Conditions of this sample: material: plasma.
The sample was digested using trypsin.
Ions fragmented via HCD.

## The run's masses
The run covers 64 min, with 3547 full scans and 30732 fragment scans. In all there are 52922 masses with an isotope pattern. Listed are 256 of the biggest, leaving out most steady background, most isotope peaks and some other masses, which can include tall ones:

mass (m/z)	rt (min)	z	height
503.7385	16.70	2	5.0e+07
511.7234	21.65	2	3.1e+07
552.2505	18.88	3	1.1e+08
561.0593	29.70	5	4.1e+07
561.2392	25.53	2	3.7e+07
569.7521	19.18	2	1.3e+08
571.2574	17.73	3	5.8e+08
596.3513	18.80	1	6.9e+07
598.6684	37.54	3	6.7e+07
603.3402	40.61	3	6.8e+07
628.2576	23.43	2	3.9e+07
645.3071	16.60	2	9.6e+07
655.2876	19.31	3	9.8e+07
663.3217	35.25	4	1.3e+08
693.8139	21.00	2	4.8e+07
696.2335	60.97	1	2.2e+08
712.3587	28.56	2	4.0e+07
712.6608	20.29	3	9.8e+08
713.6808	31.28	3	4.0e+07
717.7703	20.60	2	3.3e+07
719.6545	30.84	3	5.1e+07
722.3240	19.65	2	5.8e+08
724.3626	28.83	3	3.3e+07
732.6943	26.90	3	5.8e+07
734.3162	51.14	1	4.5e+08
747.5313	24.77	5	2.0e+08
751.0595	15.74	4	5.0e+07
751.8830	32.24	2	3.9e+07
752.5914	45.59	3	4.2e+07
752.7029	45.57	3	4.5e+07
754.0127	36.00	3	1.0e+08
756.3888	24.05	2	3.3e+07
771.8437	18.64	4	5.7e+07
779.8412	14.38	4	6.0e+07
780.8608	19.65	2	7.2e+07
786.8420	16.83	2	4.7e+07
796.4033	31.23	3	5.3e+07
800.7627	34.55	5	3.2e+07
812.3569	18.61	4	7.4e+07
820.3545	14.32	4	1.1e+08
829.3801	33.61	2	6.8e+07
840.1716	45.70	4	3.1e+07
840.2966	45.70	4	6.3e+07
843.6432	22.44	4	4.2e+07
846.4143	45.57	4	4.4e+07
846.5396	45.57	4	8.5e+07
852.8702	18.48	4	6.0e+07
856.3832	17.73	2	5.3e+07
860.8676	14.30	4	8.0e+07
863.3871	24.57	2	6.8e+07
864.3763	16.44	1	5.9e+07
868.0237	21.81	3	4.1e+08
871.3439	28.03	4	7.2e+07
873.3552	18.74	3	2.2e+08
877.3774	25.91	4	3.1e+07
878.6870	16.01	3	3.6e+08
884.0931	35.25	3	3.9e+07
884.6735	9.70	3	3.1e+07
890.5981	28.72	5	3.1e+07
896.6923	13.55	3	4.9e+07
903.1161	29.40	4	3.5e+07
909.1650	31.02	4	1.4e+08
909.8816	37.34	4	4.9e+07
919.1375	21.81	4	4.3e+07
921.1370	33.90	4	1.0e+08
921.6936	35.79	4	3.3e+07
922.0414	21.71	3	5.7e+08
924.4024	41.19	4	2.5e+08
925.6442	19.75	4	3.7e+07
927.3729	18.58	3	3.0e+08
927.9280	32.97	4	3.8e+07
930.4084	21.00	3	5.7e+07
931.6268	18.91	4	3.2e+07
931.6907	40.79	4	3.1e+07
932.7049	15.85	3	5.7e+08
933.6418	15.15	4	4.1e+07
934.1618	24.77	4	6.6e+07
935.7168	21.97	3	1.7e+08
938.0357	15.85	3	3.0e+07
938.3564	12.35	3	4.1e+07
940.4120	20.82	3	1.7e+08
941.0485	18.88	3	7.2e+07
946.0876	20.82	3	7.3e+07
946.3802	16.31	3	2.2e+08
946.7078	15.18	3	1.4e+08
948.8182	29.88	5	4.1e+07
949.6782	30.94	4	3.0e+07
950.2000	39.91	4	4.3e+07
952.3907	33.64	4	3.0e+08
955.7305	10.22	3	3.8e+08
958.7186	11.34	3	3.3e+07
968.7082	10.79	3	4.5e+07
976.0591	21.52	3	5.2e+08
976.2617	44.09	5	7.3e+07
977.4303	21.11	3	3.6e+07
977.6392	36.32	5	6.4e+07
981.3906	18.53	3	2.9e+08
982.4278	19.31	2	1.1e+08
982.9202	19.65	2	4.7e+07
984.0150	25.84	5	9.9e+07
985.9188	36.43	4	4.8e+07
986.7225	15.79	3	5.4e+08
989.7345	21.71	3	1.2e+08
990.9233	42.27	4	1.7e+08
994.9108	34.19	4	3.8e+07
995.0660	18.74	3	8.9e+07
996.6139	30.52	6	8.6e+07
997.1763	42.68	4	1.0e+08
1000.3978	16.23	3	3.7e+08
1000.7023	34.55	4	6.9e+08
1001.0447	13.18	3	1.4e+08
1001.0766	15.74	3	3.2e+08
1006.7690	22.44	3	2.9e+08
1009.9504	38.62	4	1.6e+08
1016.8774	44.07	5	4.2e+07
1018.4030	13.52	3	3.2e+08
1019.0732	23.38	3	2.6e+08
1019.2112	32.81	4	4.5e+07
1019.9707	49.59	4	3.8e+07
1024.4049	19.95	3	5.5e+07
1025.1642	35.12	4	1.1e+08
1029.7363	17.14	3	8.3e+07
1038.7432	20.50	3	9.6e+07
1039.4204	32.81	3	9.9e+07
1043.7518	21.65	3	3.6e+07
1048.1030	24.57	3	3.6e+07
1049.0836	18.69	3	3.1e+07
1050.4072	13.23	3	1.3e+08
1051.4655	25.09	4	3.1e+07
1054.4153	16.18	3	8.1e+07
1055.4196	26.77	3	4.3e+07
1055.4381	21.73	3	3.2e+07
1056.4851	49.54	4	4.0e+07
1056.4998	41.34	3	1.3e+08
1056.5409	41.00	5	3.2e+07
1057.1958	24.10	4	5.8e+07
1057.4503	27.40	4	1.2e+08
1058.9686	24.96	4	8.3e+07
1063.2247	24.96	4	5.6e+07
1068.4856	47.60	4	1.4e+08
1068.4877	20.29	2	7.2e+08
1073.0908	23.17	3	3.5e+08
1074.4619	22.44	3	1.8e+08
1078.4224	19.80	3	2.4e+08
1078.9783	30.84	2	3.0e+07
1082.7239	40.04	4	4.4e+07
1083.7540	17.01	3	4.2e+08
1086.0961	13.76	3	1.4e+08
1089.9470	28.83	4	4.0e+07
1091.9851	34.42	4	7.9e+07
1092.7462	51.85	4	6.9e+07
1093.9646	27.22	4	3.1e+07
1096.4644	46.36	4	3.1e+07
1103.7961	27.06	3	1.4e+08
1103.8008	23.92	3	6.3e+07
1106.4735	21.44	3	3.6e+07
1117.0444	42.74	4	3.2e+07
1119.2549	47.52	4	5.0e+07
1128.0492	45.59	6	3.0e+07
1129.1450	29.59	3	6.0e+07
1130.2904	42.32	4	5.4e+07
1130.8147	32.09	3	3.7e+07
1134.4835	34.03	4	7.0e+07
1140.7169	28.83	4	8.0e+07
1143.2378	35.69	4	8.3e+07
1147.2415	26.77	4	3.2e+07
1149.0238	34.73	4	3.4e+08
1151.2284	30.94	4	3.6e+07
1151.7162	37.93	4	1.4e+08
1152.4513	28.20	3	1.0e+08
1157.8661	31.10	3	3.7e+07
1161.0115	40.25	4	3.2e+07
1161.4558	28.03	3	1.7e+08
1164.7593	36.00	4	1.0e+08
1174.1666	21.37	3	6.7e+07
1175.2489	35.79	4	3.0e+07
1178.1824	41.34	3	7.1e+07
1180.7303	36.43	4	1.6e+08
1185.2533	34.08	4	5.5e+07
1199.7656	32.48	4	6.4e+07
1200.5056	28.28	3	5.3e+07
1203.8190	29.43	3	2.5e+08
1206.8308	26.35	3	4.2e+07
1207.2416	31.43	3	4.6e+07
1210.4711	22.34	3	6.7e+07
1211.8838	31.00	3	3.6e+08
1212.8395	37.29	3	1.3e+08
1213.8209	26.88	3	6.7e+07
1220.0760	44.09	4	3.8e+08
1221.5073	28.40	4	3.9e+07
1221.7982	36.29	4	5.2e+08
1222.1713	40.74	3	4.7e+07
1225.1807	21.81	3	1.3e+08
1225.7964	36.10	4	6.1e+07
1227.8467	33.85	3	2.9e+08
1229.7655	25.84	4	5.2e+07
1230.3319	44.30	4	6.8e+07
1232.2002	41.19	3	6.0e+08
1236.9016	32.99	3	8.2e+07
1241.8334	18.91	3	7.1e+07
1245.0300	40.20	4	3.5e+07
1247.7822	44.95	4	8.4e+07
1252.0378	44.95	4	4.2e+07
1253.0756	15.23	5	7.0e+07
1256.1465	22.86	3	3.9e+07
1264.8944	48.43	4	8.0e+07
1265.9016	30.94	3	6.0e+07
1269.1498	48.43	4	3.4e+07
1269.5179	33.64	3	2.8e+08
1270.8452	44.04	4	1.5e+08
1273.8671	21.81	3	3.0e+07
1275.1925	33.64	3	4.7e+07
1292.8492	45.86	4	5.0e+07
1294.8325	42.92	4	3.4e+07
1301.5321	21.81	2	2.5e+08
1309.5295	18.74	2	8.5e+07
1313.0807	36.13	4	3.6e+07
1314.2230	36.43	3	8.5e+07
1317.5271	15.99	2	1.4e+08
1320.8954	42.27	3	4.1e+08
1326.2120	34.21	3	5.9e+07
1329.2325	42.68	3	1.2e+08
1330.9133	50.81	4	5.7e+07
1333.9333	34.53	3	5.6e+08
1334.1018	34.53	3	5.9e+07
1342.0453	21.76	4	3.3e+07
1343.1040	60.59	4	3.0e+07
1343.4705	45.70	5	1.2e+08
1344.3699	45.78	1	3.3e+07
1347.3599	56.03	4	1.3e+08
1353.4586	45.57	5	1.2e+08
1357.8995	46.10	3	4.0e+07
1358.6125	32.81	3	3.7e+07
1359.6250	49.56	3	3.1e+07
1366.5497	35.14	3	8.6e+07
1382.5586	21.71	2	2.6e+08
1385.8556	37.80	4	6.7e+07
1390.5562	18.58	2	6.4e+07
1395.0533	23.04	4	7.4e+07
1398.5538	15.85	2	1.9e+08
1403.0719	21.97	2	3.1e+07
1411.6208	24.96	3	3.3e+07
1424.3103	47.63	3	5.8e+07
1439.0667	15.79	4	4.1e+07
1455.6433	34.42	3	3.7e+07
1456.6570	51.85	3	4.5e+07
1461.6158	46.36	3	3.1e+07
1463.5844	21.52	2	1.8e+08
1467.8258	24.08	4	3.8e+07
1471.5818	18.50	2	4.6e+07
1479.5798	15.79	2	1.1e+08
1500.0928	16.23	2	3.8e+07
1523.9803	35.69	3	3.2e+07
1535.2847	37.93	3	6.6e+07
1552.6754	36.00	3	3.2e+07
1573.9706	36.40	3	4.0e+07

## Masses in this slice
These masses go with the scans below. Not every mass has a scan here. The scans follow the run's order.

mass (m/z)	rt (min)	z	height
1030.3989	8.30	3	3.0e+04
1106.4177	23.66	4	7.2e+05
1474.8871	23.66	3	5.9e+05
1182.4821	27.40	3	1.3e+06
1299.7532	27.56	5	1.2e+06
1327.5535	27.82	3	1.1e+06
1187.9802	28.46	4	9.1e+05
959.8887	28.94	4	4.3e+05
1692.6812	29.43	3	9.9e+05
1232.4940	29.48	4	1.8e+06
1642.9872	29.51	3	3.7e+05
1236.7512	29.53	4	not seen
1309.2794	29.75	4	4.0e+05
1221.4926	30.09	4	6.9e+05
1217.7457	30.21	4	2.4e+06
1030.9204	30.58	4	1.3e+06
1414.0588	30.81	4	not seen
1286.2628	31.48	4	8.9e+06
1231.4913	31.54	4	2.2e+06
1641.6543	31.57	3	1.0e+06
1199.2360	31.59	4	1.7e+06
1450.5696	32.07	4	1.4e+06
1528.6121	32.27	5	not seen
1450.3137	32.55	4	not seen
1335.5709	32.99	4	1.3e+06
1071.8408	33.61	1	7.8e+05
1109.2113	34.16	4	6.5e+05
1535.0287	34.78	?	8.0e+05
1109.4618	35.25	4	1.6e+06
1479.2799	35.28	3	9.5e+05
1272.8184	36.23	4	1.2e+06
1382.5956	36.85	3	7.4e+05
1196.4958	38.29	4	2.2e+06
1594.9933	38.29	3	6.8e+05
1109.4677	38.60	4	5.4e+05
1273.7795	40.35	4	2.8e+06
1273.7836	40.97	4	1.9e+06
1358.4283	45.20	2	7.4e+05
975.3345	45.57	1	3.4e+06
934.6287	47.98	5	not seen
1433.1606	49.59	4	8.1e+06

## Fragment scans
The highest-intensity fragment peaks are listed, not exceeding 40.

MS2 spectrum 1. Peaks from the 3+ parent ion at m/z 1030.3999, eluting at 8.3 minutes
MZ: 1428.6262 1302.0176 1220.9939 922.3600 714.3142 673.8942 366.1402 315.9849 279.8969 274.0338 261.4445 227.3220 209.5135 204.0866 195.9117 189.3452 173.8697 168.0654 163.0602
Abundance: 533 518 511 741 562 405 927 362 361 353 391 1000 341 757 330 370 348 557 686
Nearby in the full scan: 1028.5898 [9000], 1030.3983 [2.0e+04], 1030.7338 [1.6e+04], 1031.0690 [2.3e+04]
Annotated peaks: nothing assigned
Peptide: no confident match

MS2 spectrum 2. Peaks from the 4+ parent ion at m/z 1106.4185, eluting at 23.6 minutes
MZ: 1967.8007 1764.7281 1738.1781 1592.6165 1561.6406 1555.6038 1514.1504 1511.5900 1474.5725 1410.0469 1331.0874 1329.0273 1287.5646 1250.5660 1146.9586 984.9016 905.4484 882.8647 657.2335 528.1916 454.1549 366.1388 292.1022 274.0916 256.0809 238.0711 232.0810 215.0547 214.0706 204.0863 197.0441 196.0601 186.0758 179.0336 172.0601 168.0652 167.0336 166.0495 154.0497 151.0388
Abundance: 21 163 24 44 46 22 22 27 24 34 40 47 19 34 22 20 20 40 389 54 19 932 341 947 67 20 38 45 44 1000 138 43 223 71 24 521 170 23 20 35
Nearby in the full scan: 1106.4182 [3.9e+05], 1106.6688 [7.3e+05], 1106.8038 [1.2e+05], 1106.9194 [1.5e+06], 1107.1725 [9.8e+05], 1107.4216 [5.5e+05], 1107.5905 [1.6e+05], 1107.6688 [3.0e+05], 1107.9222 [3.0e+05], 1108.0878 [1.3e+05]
Annotated peaks: nothing assigned
Peptide: no reliable match

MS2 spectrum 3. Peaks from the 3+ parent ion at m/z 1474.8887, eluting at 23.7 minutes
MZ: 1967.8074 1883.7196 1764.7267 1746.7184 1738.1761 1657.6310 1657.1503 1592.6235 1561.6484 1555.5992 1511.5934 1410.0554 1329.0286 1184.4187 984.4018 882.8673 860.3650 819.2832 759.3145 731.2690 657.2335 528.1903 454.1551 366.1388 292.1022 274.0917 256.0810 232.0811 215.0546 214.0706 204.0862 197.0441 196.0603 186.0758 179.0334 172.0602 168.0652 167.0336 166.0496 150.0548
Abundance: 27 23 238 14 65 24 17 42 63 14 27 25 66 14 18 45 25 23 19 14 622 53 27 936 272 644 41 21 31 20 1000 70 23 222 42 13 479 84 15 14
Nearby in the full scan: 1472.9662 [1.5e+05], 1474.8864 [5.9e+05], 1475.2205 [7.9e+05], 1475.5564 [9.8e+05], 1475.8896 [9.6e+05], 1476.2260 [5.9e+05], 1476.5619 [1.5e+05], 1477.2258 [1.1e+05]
Annotated peaks: nothing assigned
Peptide: no confident match

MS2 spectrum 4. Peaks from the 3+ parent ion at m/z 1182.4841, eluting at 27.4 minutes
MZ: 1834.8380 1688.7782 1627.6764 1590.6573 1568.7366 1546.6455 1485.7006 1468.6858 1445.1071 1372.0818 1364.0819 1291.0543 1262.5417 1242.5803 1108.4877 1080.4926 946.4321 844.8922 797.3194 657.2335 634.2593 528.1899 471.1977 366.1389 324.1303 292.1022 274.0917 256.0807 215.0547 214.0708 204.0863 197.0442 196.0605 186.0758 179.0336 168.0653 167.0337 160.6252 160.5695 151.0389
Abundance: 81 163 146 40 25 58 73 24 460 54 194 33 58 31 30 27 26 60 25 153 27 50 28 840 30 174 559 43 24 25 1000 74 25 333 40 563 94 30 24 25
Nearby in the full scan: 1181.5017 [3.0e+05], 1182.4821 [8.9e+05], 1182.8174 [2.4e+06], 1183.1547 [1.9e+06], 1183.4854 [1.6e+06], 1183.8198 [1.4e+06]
Annotated peaks: {"324.1303": "b3 +EGH", "471.1977": "b4 +F", "634.2593": "b5 +Y", "797.3194": "b6 +Y", "168.0653": "HexNAc-2H2O", "186.0758": "HexNAc-H2O", "204.0863": "HexNAc", "274.0917": "NeuAc-H2O", "292.1022": "NeuAc", "366.1389": "HexHexNAc", "528.1899": "Hex2HexNAc", "657.2335": "HexHexNAcNeuAc", "844.8922": "Y1^2", "946.4321": "Y2^2", "1108.4877": "Y4^2", "1485.7006": "Y0", "1688.7782": "Y1", "1834.8380": "Y1+Fuc"}
Peptide: EGHFYYN[Glycan:HexNAc4Hex5Fuc1NeuAc1]ISEVK - 90%

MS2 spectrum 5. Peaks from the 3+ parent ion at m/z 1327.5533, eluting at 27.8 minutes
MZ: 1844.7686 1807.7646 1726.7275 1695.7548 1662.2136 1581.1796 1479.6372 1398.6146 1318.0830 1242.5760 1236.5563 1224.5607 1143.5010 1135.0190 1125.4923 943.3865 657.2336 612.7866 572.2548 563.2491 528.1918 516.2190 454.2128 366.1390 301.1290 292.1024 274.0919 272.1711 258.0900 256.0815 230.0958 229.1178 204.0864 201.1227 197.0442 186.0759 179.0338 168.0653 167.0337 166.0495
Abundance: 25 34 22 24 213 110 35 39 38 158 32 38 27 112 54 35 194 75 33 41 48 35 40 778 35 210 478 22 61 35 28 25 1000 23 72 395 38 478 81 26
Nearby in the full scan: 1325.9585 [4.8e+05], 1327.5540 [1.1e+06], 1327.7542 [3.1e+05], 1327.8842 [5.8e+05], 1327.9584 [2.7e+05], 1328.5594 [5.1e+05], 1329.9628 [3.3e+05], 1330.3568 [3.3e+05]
Annotated peaks: nothing assigned
Peptide: not identified

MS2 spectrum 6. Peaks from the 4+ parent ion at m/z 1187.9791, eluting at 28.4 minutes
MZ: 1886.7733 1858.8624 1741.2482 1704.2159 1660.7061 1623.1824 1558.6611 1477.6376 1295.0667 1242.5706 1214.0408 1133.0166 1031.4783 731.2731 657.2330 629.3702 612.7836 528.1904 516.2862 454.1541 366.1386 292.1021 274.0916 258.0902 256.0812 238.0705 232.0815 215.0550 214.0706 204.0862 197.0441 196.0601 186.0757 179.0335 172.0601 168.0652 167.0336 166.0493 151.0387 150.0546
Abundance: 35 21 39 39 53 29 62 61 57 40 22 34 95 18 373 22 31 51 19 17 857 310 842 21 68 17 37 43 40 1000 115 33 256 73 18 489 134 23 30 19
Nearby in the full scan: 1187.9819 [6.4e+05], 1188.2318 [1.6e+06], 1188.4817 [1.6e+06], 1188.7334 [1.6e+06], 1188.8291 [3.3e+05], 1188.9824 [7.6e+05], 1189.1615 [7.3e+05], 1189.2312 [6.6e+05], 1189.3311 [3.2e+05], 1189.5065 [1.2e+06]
Annotated peaks: nothing assigned
Peptide: not identified

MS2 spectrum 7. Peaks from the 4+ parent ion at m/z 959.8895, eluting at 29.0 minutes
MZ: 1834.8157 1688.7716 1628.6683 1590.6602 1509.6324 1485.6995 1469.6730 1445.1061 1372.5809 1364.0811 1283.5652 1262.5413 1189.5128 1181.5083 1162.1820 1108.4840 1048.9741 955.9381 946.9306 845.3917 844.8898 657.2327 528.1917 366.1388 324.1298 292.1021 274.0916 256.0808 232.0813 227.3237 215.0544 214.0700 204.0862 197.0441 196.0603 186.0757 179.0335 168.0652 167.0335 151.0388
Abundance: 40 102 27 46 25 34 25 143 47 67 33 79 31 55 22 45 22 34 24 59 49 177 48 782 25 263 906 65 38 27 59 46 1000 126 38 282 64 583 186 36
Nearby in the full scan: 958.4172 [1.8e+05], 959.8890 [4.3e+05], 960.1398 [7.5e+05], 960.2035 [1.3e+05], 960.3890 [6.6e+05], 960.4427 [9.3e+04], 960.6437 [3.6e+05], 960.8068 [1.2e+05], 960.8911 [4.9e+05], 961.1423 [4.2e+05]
Annotated peaks: nothing assigned
Peptide: no peptide assigned

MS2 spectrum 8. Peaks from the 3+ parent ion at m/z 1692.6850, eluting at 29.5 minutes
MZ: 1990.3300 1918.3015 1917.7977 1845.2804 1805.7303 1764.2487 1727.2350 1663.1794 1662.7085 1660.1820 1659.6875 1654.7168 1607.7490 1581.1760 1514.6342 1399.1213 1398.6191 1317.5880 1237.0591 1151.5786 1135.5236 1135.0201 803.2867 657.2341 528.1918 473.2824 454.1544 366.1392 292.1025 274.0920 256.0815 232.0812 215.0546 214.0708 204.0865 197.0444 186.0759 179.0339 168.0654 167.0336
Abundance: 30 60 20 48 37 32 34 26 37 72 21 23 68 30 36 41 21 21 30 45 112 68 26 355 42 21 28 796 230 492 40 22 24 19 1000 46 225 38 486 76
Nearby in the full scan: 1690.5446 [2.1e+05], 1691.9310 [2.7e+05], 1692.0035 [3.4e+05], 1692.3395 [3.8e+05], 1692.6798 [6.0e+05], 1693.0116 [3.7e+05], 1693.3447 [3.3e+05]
Annotated peaks: nothing assigned
Peptide: no reliable match

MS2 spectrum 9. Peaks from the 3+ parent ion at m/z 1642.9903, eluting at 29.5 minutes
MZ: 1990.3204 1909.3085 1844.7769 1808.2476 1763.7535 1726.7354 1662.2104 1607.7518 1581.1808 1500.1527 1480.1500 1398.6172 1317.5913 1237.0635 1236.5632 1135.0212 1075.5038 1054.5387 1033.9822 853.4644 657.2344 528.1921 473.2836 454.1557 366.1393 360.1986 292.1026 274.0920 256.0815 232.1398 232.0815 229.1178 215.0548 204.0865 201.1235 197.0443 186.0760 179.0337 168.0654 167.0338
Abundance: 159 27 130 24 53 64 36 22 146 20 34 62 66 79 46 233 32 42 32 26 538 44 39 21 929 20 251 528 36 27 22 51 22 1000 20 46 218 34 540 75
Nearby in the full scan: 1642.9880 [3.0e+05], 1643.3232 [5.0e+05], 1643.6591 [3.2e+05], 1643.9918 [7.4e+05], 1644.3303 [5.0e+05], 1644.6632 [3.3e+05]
Annotated peaks: {"232.1398": "y2 +GR", "360.1986": "y3 +Q", "473.2836": "y4 +L", "853.4644": "y8", "1054.5387": "y10 +SN", "229.1178": "b2 +DI", "201.1235": "a2", "168.0654": "HexNAc-2H2O", "186.0760": "HexNAc-H2O", "204.0865": "HexNAc", "274.0920": "NeuAc-H2O", "292.1026": "NeuAc", "366.1393": "HexHexNAc", "528.1921": "Hex2HexNAc", "657.2344": "HexHexNAcNeuAc", "1135.0212": "Y1^2", "1236.5632": "Y2^2", "1317.5913": "Y3^2", "1398.6172": "Y4^2", "1237.0635": "Y2^2+i"}
Peptide: DIVEYYNDSNGSHVLQGR with an N-glycan of composition HexNAc5Hex6NeuAc3 (+2861.000 Da) (unlocalised) - 90%

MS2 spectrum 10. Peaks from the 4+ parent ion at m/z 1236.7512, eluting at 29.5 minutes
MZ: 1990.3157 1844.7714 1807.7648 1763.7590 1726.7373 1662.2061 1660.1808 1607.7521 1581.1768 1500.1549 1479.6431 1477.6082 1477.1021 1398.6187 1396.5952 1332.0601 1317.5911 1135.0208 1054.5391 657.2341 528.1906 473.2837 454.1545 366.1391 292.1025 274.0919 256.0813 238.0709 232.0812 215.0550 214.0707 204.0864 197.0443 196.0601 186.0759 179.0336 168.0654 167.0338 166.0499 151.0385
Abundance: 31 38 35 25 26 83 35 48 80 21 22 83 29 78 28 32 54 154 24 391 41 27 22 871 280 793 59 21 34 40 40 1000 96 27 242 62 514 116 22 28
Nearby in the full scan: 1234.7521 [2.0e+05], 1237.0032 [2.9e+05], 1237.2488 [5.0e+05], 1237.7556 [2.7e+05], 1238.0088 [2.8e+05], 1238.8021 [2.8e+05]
Annotated peaks: nothing assigned
Peptide: no confident match

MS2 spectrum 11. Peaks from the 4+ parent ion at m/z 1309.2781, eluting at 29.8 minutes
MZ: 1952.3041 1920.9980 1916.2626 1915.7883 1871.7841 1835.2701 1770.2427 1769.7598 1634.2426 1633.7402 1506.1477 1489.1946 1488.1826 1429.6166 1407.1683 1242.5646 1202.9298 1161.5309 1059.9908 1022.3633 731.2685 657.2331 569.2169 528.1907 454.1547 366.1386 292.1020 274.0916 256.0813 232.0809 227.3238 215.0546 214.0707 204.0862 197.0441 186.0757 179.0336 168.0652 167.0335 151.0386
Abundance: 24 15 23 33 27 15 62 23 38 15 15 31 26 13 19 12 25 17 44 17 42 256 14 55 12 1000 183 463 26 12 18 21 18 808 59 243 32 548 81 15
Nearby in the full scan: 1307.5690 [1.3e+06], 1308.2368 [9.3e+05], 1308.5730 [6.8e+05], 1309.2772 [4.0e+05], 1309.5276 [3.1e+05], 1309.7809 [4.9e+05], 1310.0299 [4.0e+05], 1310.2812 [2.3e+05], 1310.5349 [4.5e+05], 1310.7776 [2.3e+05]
Annotated peaks: nothing assigned
Peptide: unknown

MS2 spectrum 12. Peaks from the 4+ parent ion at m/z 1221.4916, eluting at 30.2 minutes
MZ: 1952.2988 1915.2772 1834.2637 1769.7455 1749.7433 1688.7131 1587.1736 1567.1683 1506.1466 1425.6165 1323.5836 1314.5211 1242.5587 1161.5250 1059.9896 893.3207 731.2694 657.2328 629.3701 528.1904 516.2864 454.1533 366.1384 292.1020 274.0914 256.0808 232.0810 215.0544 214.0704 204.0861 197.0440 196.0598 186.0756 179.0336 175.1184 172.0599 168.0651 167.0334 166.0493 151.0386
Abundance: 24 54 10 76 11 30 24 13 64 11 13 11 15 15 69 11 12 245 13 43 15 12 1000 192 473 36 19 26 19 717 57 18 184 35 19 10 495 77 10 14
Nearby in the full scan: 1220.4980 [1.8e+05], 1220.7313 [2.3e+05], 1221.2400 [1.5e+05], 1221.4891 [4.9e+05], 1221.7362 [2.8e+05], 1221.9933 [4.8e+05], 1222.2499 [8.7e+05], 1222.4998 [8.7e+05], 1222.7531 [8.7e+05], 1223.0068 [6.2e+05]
Annotated peaks: {"175.1184": "y1 +R", "516.2864": "y4 +NVQ", "629.3701": "y5 +L", "168.0651": "HexNAc-2H2O", "186.0756": "HexNAc-H2O", "204.0861": "HexNAc", "274.0914": "NeuAc-H2O", "292.1020": "NeuAc", "366.1384": "HexHexNAc", "528.1904": "Hex2HexNAc", "657.2328": "HexHexNAcNeuAc", "1059.9896": "Y1^2", "1161.5250": "Y2^2", "1242.5587": "Y3^2", "1323.5836": "Y4^2"}
Peptide: QDQC[Carbamidomethyl]IYNTTYLNVQR with an N-glycan of about 2966 Da, composition not settled, taking the precursor as the M+1 isotope peak - 90%

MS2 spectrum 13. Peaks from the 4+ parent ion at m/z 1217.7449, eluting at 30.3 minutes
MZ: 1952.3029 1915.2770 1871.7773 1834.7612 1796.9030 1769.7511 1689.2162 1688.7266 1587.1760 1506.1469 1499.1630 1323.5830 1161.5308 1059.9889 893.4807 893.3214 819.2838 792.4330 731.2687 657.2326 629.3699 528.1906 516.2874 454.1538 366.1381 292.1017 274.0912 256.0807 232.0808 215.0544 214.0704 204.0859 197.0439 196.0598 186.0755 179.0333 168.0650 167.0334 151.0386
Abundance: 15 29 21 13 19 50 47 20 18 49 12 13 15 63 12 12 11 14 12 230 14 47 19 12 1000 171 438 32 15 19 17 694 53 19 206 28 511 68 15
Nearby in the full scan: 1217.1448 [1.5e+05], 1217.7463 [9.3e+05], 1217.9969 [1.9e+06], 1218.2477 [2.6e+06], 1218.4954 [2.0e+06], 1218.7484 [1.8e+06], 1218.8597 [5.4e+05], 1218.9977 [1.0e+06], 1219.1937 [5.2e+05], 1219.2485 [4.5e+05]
Annotated peaks: {"516.2874": "y4", "629.3699": "y5 +L", "792.4330": "y6 +Y", "893.4807": "y7 +T", "168.0650": "HexNAc-2H2O", "186.0755": "HexNAc-H2O", "204.0859": "HexNAc", "274.0912": "NeuAc-H2O", "292.1017": "NeuAc", "366.1381": "HexHexNAc", "528.1906": "Hex2HexNAc", "657.2326": "HexHexNAcNeuAc", "1059.9889": "Y1^2", "1161.5308": "Y2^2", "1323.5830": "Y4^2"}
Peptide: QDQC[Carbamidomethyl]IYNTTYLNVQR with an N-glycan of about 2952 Da, composition not settled - 90%

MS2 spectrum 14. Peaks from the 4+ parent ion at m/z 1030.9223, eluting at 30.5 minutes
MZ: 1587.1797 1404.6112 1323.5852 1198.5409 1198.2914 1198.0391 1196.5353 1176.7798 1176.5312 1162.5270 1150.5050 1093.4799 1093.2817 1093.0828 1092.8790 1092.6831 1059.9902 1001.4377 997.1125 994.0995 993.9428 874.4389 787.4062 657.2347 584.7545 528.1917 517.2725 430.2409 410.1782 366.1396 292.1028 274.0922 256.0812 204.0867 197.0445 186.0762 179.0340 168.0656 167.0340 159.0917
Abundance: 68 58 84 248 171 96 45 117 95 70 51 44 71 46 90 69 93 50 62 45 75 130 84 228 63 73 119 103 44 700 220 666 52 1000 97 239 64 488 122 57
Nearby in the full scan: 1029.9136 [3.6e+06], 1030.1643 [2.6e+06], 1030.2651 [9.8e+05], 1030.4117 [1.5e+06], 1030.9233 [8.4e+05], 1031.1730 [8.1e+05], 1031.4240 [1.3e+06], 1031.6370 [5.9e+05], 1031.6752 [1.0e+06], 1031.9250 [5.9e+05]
Annotated peaks: nothing assigned
Peptide: no peptide assigned

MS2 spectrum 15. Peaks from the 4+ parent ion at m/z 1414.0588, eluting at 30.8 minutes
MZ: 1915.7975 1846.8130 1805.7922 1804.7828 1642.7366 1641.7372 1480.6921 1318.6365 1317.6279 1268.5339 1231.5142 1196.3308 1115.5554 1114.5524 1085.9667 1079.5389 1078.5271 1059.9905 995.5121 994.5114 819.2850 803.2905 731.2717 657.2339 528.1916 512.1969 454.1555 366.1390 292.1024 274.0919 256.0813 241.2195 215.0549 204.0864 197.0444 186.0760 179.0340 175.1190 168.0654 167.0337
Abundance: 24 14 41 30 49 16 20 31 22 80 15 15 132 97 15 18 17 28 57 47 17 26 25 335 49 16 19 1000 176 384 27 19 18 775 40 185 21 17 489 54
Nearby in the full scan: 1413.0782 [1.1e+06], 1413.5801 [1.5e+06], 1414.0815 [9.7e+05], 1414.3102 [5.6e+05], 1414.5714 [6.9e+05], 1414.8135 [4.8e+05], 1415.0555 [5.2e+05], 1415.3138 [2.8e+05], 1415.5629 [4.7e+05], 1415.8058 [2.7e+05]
Annotated peaks: nothing assigned
Peptide: not identified

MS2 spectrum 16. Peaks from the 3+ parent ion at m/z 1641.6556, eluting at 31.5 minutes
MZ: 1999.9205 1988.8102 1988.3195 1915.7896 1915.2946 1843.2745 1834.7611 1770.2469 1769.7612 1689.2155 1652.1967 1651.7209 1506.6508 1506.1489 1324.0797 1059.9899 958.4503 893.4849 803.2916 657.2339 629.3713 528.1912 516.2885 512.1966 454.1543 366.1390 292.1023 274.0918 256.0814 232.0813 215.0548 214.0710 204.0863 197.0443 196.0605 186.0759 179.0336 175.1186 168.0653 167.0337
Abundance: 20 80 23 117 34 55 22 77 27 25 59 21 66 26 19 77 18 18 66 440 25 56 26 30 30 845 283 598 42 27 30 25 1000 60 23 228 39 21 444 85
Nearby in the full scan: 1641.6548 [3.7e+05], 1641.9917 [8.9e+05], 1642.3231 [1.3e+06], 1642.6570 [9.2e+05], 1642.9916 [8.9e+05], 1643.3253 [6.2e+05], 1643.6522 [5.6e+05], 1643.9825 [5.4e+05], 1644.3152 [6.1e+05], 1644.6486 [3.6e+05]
Annotated peaks: {"175.1186": "y1 +R", "516.2885": "y4 +NVQ", "629.3713": "y5 +L", "893.4849": "y7 +TY", "168.0653": "HexNAc-2H2O", "186.0759": "HexNAc-H2O", "204.0863": "HexNAc", "274.0918": "NeuAc-H2O", "292.1023": "NeuAc", "366.1390": "HexHexNAc", "512.1966": "HexHexNAcFuc", "528.1912": "Hex2HexNAc", "657.2339": "HexHexNAcNeuAc", "958.4503": "Y0^2", "1059.9899": "Y1^2"}
Peptide: QDQC[Carbamidomethyl]IYN[Glycan:HexNAc5Hex6Fuc1NeuAc3]TTYLNVQR - 90%

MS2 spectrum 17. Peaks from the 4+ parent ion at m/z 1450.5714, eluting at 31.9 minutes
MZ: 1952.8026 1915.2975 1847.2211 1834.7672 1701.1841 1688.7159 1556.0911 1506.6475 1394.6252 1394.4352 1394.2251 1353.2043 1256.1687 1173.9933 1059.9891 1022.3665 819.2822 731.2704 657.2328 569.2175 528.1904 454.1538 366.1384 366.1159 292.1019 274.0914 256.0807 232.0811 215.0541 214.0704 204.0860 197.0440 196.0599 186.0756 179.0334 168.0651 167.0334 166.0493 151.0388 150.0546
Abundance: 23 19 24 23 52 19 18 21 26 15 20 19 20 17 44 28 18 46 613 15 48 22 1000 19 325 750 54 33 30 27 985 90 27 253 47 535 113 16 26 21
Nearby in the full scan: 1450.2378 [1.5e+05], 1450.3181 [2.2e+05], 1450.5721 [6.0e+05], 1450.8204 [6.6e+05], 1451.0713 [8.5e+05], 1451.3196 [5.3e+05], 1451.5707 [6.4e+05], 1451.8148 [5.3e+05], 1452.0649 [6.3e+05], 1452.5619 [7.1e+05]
Annotated peaks: nothing assigned
Peptide: unassigned

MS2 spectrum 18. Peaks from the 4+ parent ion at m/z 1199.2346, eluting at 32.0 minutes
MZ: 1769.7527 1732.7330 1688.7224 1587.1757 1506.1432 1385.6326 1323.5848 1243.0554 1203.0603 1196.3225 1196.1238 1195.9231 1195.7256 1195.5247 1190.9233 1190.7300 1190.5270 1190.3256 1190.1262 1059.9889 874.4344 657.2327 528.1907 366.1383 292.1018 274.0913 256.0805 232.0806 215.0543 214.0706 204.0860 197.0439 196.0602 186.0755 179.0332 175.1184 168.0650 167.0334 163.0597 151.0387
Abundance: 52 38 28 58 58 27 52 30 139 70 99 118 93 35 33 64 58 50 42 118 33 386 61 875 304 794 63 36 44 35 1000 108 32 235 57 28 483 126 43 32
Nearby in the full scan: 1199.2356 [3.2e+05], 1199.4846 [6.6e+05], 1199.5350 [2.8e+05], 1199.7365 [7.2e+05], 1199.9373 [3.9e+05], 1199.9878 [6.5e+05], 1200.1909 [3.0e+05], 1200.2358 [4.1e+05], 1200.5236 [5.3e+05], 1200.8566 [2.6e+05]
Annotated peaks: nothing assigned
Peptide: unidentified

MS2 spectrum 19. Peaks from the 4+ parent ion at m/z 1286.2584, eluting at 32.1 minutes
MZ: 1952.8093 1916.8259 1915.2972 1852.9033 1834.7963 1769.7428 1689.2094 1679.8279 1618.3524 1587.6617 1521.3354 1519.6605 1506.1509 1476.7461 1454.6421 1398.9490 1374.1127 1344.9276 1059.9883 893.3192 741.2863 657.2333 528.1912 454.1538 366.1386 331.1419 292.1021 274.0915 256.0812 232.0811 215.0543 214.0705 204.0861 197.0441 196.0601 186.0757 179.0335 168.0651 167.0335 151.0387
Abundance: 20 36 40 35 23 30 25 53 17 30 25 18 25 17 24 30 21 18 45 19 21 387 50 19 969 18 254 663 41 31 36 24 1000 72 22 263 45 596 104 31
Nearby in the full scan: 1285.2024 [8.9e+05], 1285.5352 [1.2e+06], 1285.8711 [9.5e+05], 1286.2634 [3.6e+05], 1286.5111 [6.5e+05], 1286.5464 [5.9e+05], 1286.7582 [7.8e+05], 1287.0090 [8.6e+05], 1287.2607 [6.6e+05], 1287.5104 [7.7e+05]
Annotated peaks: nothing assigned
Peptide: unassigned

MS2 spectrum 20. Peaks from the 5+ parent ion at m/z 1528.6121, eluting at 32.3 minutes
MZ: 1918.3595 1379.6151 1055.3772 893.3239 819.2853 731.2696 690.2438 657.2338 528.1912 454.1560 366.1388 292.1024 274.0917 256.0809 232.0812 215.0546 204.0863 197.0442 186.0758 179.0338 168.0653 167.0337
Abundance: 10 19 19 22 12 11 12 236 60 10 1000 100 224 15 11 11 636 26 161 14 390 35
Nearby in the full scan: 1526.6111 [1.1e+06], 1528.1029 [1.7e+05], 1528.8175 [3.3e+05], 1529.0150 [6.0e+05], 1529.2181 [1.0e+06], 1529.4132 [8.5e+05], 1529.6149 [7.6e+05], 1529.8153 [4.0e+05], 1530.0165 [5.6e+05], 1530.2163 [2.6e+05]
Annotated peaks: nothing assigned
Peptide: no confident match

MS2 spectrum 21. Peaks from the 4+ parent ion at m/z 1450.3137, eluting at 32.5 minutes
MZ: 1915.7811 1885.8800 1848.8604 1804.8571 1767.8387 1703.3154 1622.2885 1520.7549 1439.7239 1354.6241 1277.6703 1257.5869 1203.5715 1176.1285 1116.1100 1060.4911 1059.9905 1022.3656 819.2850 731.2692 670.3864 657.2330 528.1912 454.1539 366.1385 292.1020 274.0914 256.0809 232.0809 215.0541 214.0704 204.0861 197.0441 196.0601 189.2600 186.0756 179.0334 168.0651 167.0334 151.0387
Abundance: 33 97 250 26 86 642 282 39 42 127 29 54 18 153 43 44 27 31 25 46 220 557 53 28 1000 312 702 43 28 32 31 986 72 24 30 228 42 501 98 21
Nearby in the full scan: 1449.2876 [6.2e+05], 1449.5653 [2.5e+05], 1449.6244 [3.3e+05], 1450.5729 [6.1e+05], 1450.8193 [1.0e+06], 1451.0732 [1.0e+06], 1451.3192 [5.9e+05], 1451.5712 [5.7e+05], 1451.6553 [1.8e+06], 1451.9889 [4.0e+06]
Annotated peaks: nothing assigned
Peptide: not identified

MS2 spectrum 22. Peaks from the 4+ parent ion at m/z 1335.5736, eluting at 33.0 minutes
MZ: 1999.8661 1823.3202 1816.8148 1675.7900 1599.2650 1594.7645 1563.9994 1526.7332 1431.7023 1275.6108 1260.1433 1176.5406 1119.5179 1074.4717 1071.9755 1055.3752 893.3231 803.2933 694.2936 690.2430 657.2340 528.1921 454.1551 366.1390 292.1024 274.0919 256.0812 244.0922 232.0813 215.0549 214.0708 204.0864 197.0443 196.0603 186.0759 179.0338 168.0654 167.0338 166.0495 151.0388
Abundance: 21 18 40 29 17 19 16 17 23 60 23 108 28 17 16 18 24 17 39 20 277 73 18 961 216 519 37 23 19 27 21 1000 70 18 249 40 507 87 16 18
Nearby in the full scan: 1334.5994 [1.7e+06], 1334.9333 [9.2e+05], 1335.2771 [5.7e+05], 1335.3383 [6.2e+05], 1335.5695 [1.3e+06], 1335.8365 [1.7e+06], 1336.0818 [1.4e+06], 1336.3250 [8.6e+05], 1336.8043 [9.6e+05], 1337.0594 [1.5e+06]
Annotated peaks: nothing assigned
Peptide: none found

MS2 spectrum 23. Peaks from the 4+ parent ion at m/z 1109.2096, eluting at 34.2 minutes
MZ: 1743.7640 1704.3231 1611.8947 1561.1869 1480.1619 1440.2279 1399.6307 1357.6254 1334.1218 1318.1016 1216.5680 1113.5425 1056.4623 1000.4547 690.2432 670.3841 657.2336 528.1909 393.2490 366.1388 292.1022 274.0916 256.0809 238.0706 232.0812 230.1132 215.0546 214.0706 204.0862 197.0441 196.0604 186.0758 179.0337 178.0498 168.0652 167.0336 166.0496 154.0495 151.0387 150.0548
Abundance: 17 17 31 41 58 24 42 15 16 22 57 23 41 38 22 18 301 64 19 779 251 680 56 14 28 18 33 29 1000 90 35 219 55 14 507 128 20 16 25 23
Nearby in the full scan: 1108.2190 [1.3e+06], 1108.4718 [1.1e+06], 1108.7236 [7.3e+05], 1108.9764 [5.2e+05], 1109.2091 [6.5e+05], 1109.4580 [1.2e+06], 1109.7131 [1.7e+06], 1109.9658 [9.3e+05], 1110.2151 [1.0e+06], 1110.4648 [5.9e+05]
Annotated peaks: nothing assigned
Peptide: not identified

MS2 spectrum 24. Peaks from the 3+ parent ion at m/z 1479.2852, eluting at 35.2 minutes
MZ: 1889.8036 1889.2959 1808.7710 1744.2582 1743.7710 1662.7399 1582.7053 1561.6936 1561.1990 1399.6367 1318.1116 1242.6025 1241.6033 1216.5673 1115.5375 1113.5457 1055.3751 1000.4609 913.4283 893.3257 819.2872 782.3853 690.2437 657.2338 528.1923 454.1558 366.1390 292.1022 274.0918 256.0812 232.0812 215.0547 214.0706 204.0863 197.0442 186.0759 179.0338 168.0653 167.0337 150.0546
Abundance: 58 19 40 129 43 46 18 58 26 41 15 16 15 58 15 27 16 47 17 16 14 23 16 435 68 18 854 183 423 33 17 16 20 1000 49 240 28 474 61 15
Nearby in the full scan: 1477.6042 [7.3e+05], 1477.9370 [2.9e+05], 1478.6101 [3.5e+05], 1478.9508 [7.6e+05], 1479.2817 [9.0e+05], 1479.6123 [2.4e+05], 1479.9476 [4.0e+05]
Annotated peaks: {"782.3853": "y7", "913.4283": "y8 +M", "1000.4609": "y9 +S", "1113.5457": "y10 +L", "1241.6033": "y11 +Q", "168.0653": "HexNAc-2H2O", "186.0759": "HexNAc-H2O", "204.0863": "HexNAc", "274.0918": "NeuAc-H2O", "292.1022": "NeuAc", "366.1390": "HexHexNAc", "528.1923": "Hex2HexNAc", "657.2338": "HexHexNAcNeuAc", "1216.5673": "Y1^2", "1318.1116": "Y2^2", "1561.1990": "Y5^2", "1242.6025": "y11+i", "1561.6936": "Y5^2+i"}
Peptide: TLN[Glycan:HexNAc4Hex5NeuAc2]QSSDELQLSMGNAM[Oxidation]FVK with an M+2 precursor - 90%

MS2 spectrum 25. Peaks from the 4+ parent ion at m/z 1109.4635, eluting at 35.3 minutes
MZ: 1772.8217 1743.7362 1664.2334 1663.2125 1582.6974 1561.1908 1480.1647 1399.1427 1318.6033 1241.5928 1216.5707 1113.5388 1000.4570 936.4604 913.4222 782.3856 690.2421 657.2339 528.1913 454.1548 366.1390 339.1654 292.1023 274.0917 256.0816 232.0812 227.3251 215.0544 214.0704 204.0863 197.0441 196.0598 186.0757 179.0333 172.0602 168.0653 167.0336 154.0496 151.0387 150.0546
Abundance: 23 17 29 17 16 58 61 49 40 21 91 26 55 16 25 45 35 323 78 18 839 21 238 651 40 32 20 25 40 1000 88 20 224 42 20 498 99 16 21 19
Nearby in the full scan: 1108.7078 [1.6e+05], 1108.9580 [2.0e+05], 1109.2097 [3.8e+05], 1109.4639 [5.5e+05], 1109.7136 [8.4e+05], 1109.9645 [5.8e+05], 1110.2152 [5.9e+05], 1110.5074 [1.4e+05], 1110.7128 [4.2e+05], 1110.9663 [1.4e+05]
Annotated peaks: {"782.3856": "y7", "913.4222": "y8 +M", "1000.4570": "y9 +S", "1113.5388": "y10 +L", "1241.5928": "y11 +Q", "1772.8217": "y16", "936.4604": "y9-CH4SO", "168.0653": "HexNAc-2H2O", "186.0757": "HexNAc-H2O", "204.0863": "HexNAc", "274.0917": "NeuAc-H2O", "292.1023": "NeuAc", "366.1390": "HexHexNAc", "528.1913": "Hex2HexNAc", "657.2339": "HexHexNAcNeuAc", "1216.5707": "Y1^2", "1399.1427": "Y3^2", "1480.1647": "Y4^2", "1561.1908": "Y5^2"}
Peptide: TLN[Glycan:HexNAc4Hex5NeuAc2]QSSDELQLSMGNAM[Oxidation]FVK with an M+1 precursor - 90%

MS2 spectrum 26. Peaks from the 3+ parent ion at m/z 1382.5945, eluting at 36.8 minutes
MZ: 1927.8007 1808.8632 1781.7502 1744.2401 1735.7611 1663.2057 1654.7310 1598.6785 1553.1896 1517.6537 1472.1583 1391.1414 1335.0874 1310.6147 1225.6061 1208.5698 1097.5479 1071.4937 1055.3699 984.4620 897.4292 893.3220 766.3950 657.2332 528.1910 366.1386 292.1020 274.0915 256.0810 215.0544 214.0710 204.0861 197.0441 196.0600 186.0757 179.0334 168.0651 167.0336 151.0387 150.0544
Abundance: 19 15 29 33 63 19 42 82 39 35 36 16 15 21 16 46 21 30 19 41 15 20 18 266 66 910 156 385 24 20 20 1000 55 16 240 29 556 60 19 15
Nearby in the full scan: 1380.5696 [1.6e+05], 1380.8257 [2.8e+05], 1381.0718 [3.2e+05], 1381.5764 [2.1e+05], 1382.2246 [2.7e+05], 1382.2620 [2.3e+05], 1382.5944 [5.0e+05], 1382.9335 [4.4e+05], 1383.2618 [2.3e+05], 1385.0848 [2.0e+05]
Annotated peaks: {"766.3950": "y7", "897.4292": "y8 +M", "984.4620": "y9 +S", "1097.5479": "y10 +L", "1225.6061": "y11 +Q", "1208.5698": "y11-NH3", "168.0651": "HexNAc-2H2O", "186.0757": "HexNAc-H2O", "204.0861": "HexNAc", "366.1386": "HexHexNAc", "528.1910": "Hex2HexNAc", "1391.1414": "Y3^2", "1472.1583": "Y4^2", "1553.1896": "Y5^2"}
Peptide: TLNQSSDELQLSMGNAMFVK, glycosylated (about 1931 Da of glycan, composition uncertain), taking the precursor as the M+2 isotope peak - 90%

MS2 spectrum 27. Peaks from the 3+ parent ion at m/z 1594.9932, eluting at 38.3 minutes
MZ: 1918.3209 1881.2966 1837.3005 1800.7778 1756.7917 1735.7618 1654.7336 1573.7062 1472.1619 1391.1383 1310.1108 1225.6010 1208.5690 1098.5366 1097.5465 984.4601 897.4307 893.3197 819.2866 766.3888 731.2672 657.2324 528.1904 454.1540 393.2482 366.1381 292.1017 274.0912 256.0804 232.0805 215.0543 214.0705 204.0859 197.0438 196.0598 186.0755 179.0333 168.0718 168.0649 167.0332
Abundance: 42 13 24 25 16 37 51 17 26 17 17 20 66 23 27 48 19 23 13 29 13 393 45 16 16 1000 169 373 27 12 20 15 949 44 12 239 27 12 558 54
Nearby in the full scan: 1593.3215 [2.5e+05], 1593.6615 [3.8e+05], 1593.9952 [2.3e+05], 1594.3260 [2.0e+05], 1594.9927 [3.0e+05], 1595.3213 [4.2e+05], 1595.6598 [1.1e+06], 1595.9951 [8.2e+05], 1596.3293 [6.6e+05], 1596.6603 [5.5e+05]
Annotated peaks: {"393.2482": "y3 +FVK", "766.3888": "y7", "897.4307": "y8 +M", "984.4601": "y9 +S", "1097.5465": "y10 +L", "1225.6010": "y11 +Q", "1208.5690": "y11-NH3", "168.0649": "HexNAc-2H2O", "186.0755": "HexNAc-H2O", "204.0859": "HexNAc", "274.0912": "NeuAc-H2O", "292.1017": "NeuAc", "366.1381": "HexHexNAc", "528.1904": "Hex2HexNAc", "657.2324": "HexHexNAcNeuAc", "1310.1108": "Y2^2", "1391.1383": "Y3^2", "1472.1619": "Y4^2"}
Peptide: TLN[Glycan:HexNAc5Hex6NeuAc2]QSSDELQLSMGNAMFVK - 90%

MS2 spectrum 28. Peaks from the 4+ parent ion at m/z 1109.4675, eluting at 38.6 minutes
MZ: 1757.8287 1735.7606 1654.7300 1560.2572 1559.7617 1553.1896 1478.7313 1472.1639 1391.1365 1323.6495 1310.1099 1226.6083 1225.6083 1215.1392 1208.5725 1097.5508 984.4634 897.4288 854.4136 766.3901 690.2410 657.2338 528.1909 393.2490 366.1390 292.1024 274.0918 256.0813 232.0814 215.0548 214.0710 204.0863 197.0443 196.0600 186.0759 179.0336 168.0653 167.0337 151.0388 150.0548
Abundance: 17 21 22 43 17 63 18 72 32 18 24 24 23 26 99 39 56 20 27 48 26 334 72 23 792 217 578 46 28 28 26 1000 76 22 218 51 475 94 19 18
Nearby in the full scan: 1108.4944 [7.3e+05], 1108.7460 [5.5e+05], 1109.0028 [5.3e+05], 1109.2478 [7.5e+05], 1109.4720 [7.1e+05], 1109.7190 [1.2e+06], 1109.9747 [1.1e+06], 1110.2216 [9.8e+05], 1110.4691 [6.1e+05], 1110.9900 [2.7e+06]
Annotated peaks: {"393.2490": "y3 +FVK", "766.3901": "y7", "897.4288": "y8 +M", "984.4634": "y9 +S", "1097.5508": "y10 +L", "1225.6083": "y11 +Q", "1208.5725": "y11-NH3", "168.0653": "HexNAc-2H2O", "186.0759": "HexNAc-H2O", "204.0863": "HexNAc", "274.0918": "NeuAc-H2O", "292.1024": "NeuAc", "366.1390": "HexHexNAc", "528.1909": "Hex2HexNAc", "657.2338": "HexHexNAcNeuAc", "1310.1099": "Y2^2", "1391.1365": "Y3^2", "1472.1639": "Y4^2", "1553.1896": "Y5^2", "1226.6083": "y11+i"}
Peptide: TLNQSSDELQLSMGNAMFVK, glycosylated (about 2222 Da of glycan, composition uncertain) - 90%

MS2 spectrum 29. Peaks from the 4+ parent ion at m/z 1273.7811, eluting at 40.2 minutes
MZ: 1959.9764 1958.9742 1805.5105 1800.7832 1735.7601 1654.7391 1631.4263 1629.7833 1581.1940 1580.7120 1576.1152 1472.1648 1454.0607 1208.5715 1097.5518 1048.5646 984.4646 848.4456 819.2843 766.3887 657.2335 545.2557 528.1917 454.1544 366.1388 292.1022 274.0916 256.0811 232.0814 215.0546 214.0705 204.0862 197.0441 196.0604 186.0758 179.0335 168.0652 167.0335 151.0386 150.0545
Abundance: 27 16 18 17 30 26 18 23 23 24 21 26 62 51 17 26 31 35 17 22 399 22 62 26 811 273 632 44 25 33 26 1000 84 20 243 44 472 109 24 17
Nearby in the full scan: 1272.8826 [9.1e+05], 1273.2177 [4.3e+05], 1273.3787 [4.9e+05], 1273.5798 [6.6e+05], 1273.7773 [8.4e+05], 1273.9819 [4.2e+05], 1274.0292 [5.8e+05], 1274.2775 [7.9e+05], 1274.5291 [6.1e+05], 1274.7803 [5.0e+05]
Annotated peaks: nothing assigned
Peptide: none found

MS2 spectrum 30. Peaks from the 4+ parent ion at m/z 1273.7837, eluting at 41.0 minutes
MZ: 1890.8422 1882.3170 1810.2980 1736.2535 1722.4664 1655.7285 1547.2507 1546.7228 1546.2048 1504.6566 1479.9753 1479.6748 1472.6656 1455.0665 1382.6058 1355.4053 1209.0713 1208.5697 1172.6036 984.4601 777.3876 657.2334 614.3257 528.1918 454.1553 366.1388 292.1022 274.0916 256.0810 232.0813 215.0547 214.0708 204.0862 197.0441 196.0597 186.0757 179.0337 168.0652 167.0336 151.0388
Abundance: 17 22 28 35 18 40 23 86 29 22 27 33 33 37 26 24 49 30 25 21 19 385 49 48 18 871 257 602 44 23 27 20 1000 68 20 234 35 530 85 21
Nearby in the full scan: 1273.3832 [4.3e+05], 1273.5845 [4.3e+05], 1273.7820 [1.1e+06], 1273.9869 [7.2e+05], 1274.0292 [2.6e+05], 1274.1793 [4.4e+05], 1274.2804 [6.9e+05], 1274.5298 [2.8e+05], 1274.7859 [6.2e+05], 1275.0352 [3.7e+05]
Annotated peaks: nothing assigned
Peptide: unidentified

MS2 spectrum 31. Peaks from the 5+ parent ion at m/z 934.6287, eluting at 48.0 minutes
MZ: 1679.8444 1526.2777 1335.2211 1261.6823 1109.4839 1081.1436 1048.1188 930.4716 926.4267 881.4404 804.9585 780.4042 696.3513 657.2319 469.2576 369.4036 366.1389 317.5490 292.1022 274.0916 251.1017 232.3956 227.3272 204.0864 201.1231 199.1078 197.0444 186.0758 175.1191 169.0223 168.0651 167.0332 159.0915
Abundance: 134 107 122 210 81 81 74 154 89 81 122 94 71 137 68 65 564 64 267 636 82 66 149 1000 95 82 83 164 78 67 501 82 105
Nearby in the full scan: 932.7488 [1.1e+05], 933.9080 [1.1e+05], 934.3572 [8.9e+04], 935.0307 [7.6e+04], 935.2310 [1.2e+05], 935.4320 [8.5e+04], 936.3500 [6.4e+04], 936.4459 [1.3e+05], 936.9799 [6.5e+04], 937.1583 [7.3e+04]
Annotated peaks: nothing assigned
Peptide: no reliable match

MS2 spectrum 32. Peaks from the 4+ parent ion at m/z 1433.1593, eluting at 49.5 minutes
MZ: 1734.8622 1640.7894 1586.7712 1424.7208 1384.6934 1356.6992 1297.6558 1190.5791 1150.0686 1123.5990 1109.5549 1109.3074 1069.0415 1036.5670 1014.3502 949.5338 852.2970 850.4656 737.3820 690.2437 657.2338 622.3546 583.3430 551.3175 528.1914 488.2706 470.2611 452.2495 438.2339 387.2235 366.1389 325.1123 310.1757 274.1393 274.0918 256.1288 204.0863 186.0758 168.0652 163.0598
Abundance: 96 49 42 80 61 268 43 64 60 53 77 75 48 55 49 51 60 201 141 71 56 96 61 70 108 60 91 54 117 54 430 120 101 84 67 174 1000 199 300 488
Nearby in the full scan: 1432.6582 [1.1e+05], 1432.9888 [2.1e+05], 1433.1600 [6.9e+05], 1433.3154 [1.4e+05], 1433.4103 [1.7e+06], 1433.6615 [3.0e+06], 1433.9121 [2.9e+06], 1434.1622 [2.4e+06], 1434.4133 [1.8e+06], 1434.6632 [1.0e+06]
Annotated peaks: nothing assigned
Peptide: no confident match

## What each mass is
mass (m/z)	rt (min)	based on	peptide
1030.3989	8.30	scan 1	unknown
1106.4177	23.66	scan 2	unknown
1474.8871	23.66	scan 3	unknown
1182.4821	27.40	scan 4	EGHFYYN[Glycan:HexNAc4Hex5Fuc1NeuAc1]ISEVK
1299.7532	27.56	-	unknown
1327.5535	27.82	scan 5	unknown
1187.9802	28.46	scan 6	unknown
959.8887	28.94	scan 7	unknown
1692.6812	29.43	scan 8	unknown
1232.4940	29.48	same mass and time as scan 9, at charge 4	DIVEYYNDSNGSHVLQGR, carrying an N-glycan of composition HexNAc5Hex6NeuAc3 (+2861.000 Da) at an undetermined site
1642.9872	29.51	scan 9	DIVEYYNDSNGSHVLQGR and an N-glycan of composition HexNAc5Hex6NeuAc3 (+2861.000 Da), position not fixed by the fragments
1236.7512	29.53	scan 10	unknown
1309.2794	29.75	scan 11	unknown
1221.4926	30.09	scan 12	QDQC[Carbamidomethyl]IYNTTYLNVQR with an N-glycan of about 2966 Da, composition not settled, taking the precursor as the M+1 isotope peak
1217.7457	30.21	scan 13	QDQC[Carbamidomethyl]IYNTTYLNVQR carrying about 2952 Da of N-glycan of unsettled composition
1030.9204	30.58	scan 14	unknown
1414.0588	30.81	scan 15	unknown
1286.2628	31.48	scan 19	unknown
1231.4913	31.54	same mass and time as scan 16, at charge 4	QDQC[Carbamidomethyl]IYN[Glycan:HexNAc5Hex6Fuc1NeuAc3]TTYLNVQR
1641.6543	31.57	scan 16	QDQC[Carbamidomethyl]IYN[Glycan:HexNAc5Hex6Fuc1NeuAc3]TTYLNVQR
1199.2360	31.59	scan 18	unknown
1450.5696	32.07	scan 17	unknown
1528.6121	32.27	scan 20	unknown
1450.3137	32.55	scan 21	unknown
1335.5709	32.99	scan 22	unknown
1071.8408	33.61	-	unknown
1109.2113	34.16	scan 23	unknown
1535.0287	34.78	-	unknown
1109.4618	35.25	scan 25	TLN[Glycan:HexNAc4Hex5NeuAc2]QSSDELQLSMGNAM[Oxidation]FVK with an M+1 precursor
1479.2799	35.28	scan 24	TLN[Glycan:HexNAc4Hex5NeuAc2]QSSDELQLSMGNAM[Oxidation]FVK with an M+2 precursor
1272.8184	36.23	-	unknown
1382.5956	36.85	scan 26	TLNQSSDELQLSMGNAMFVK, glycosylated (about 1931 Da of glycan, composition uncertain), taking the precursor as the M+2 isotope peak
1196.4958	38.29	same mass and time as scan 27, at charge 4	TLN[Glycan:HexNAc5Hex6NeuAc2]QSSDELQLSMGNAMFVK
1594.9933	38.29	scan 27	TLN[Glycan:HexNAc5Hex6NeuAc2]QSSDELQLSMGNAMFVK
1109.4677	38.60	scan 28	TLNQSSDELQLSMGNAMFVK plus an N-glycan near 2222 Da; its composition is open
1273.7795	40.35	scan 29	unknown
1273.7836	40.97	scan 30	unknown
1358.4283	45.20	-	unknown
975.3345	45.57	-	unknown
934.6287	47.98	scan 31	unknown
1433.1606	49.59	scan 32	unknown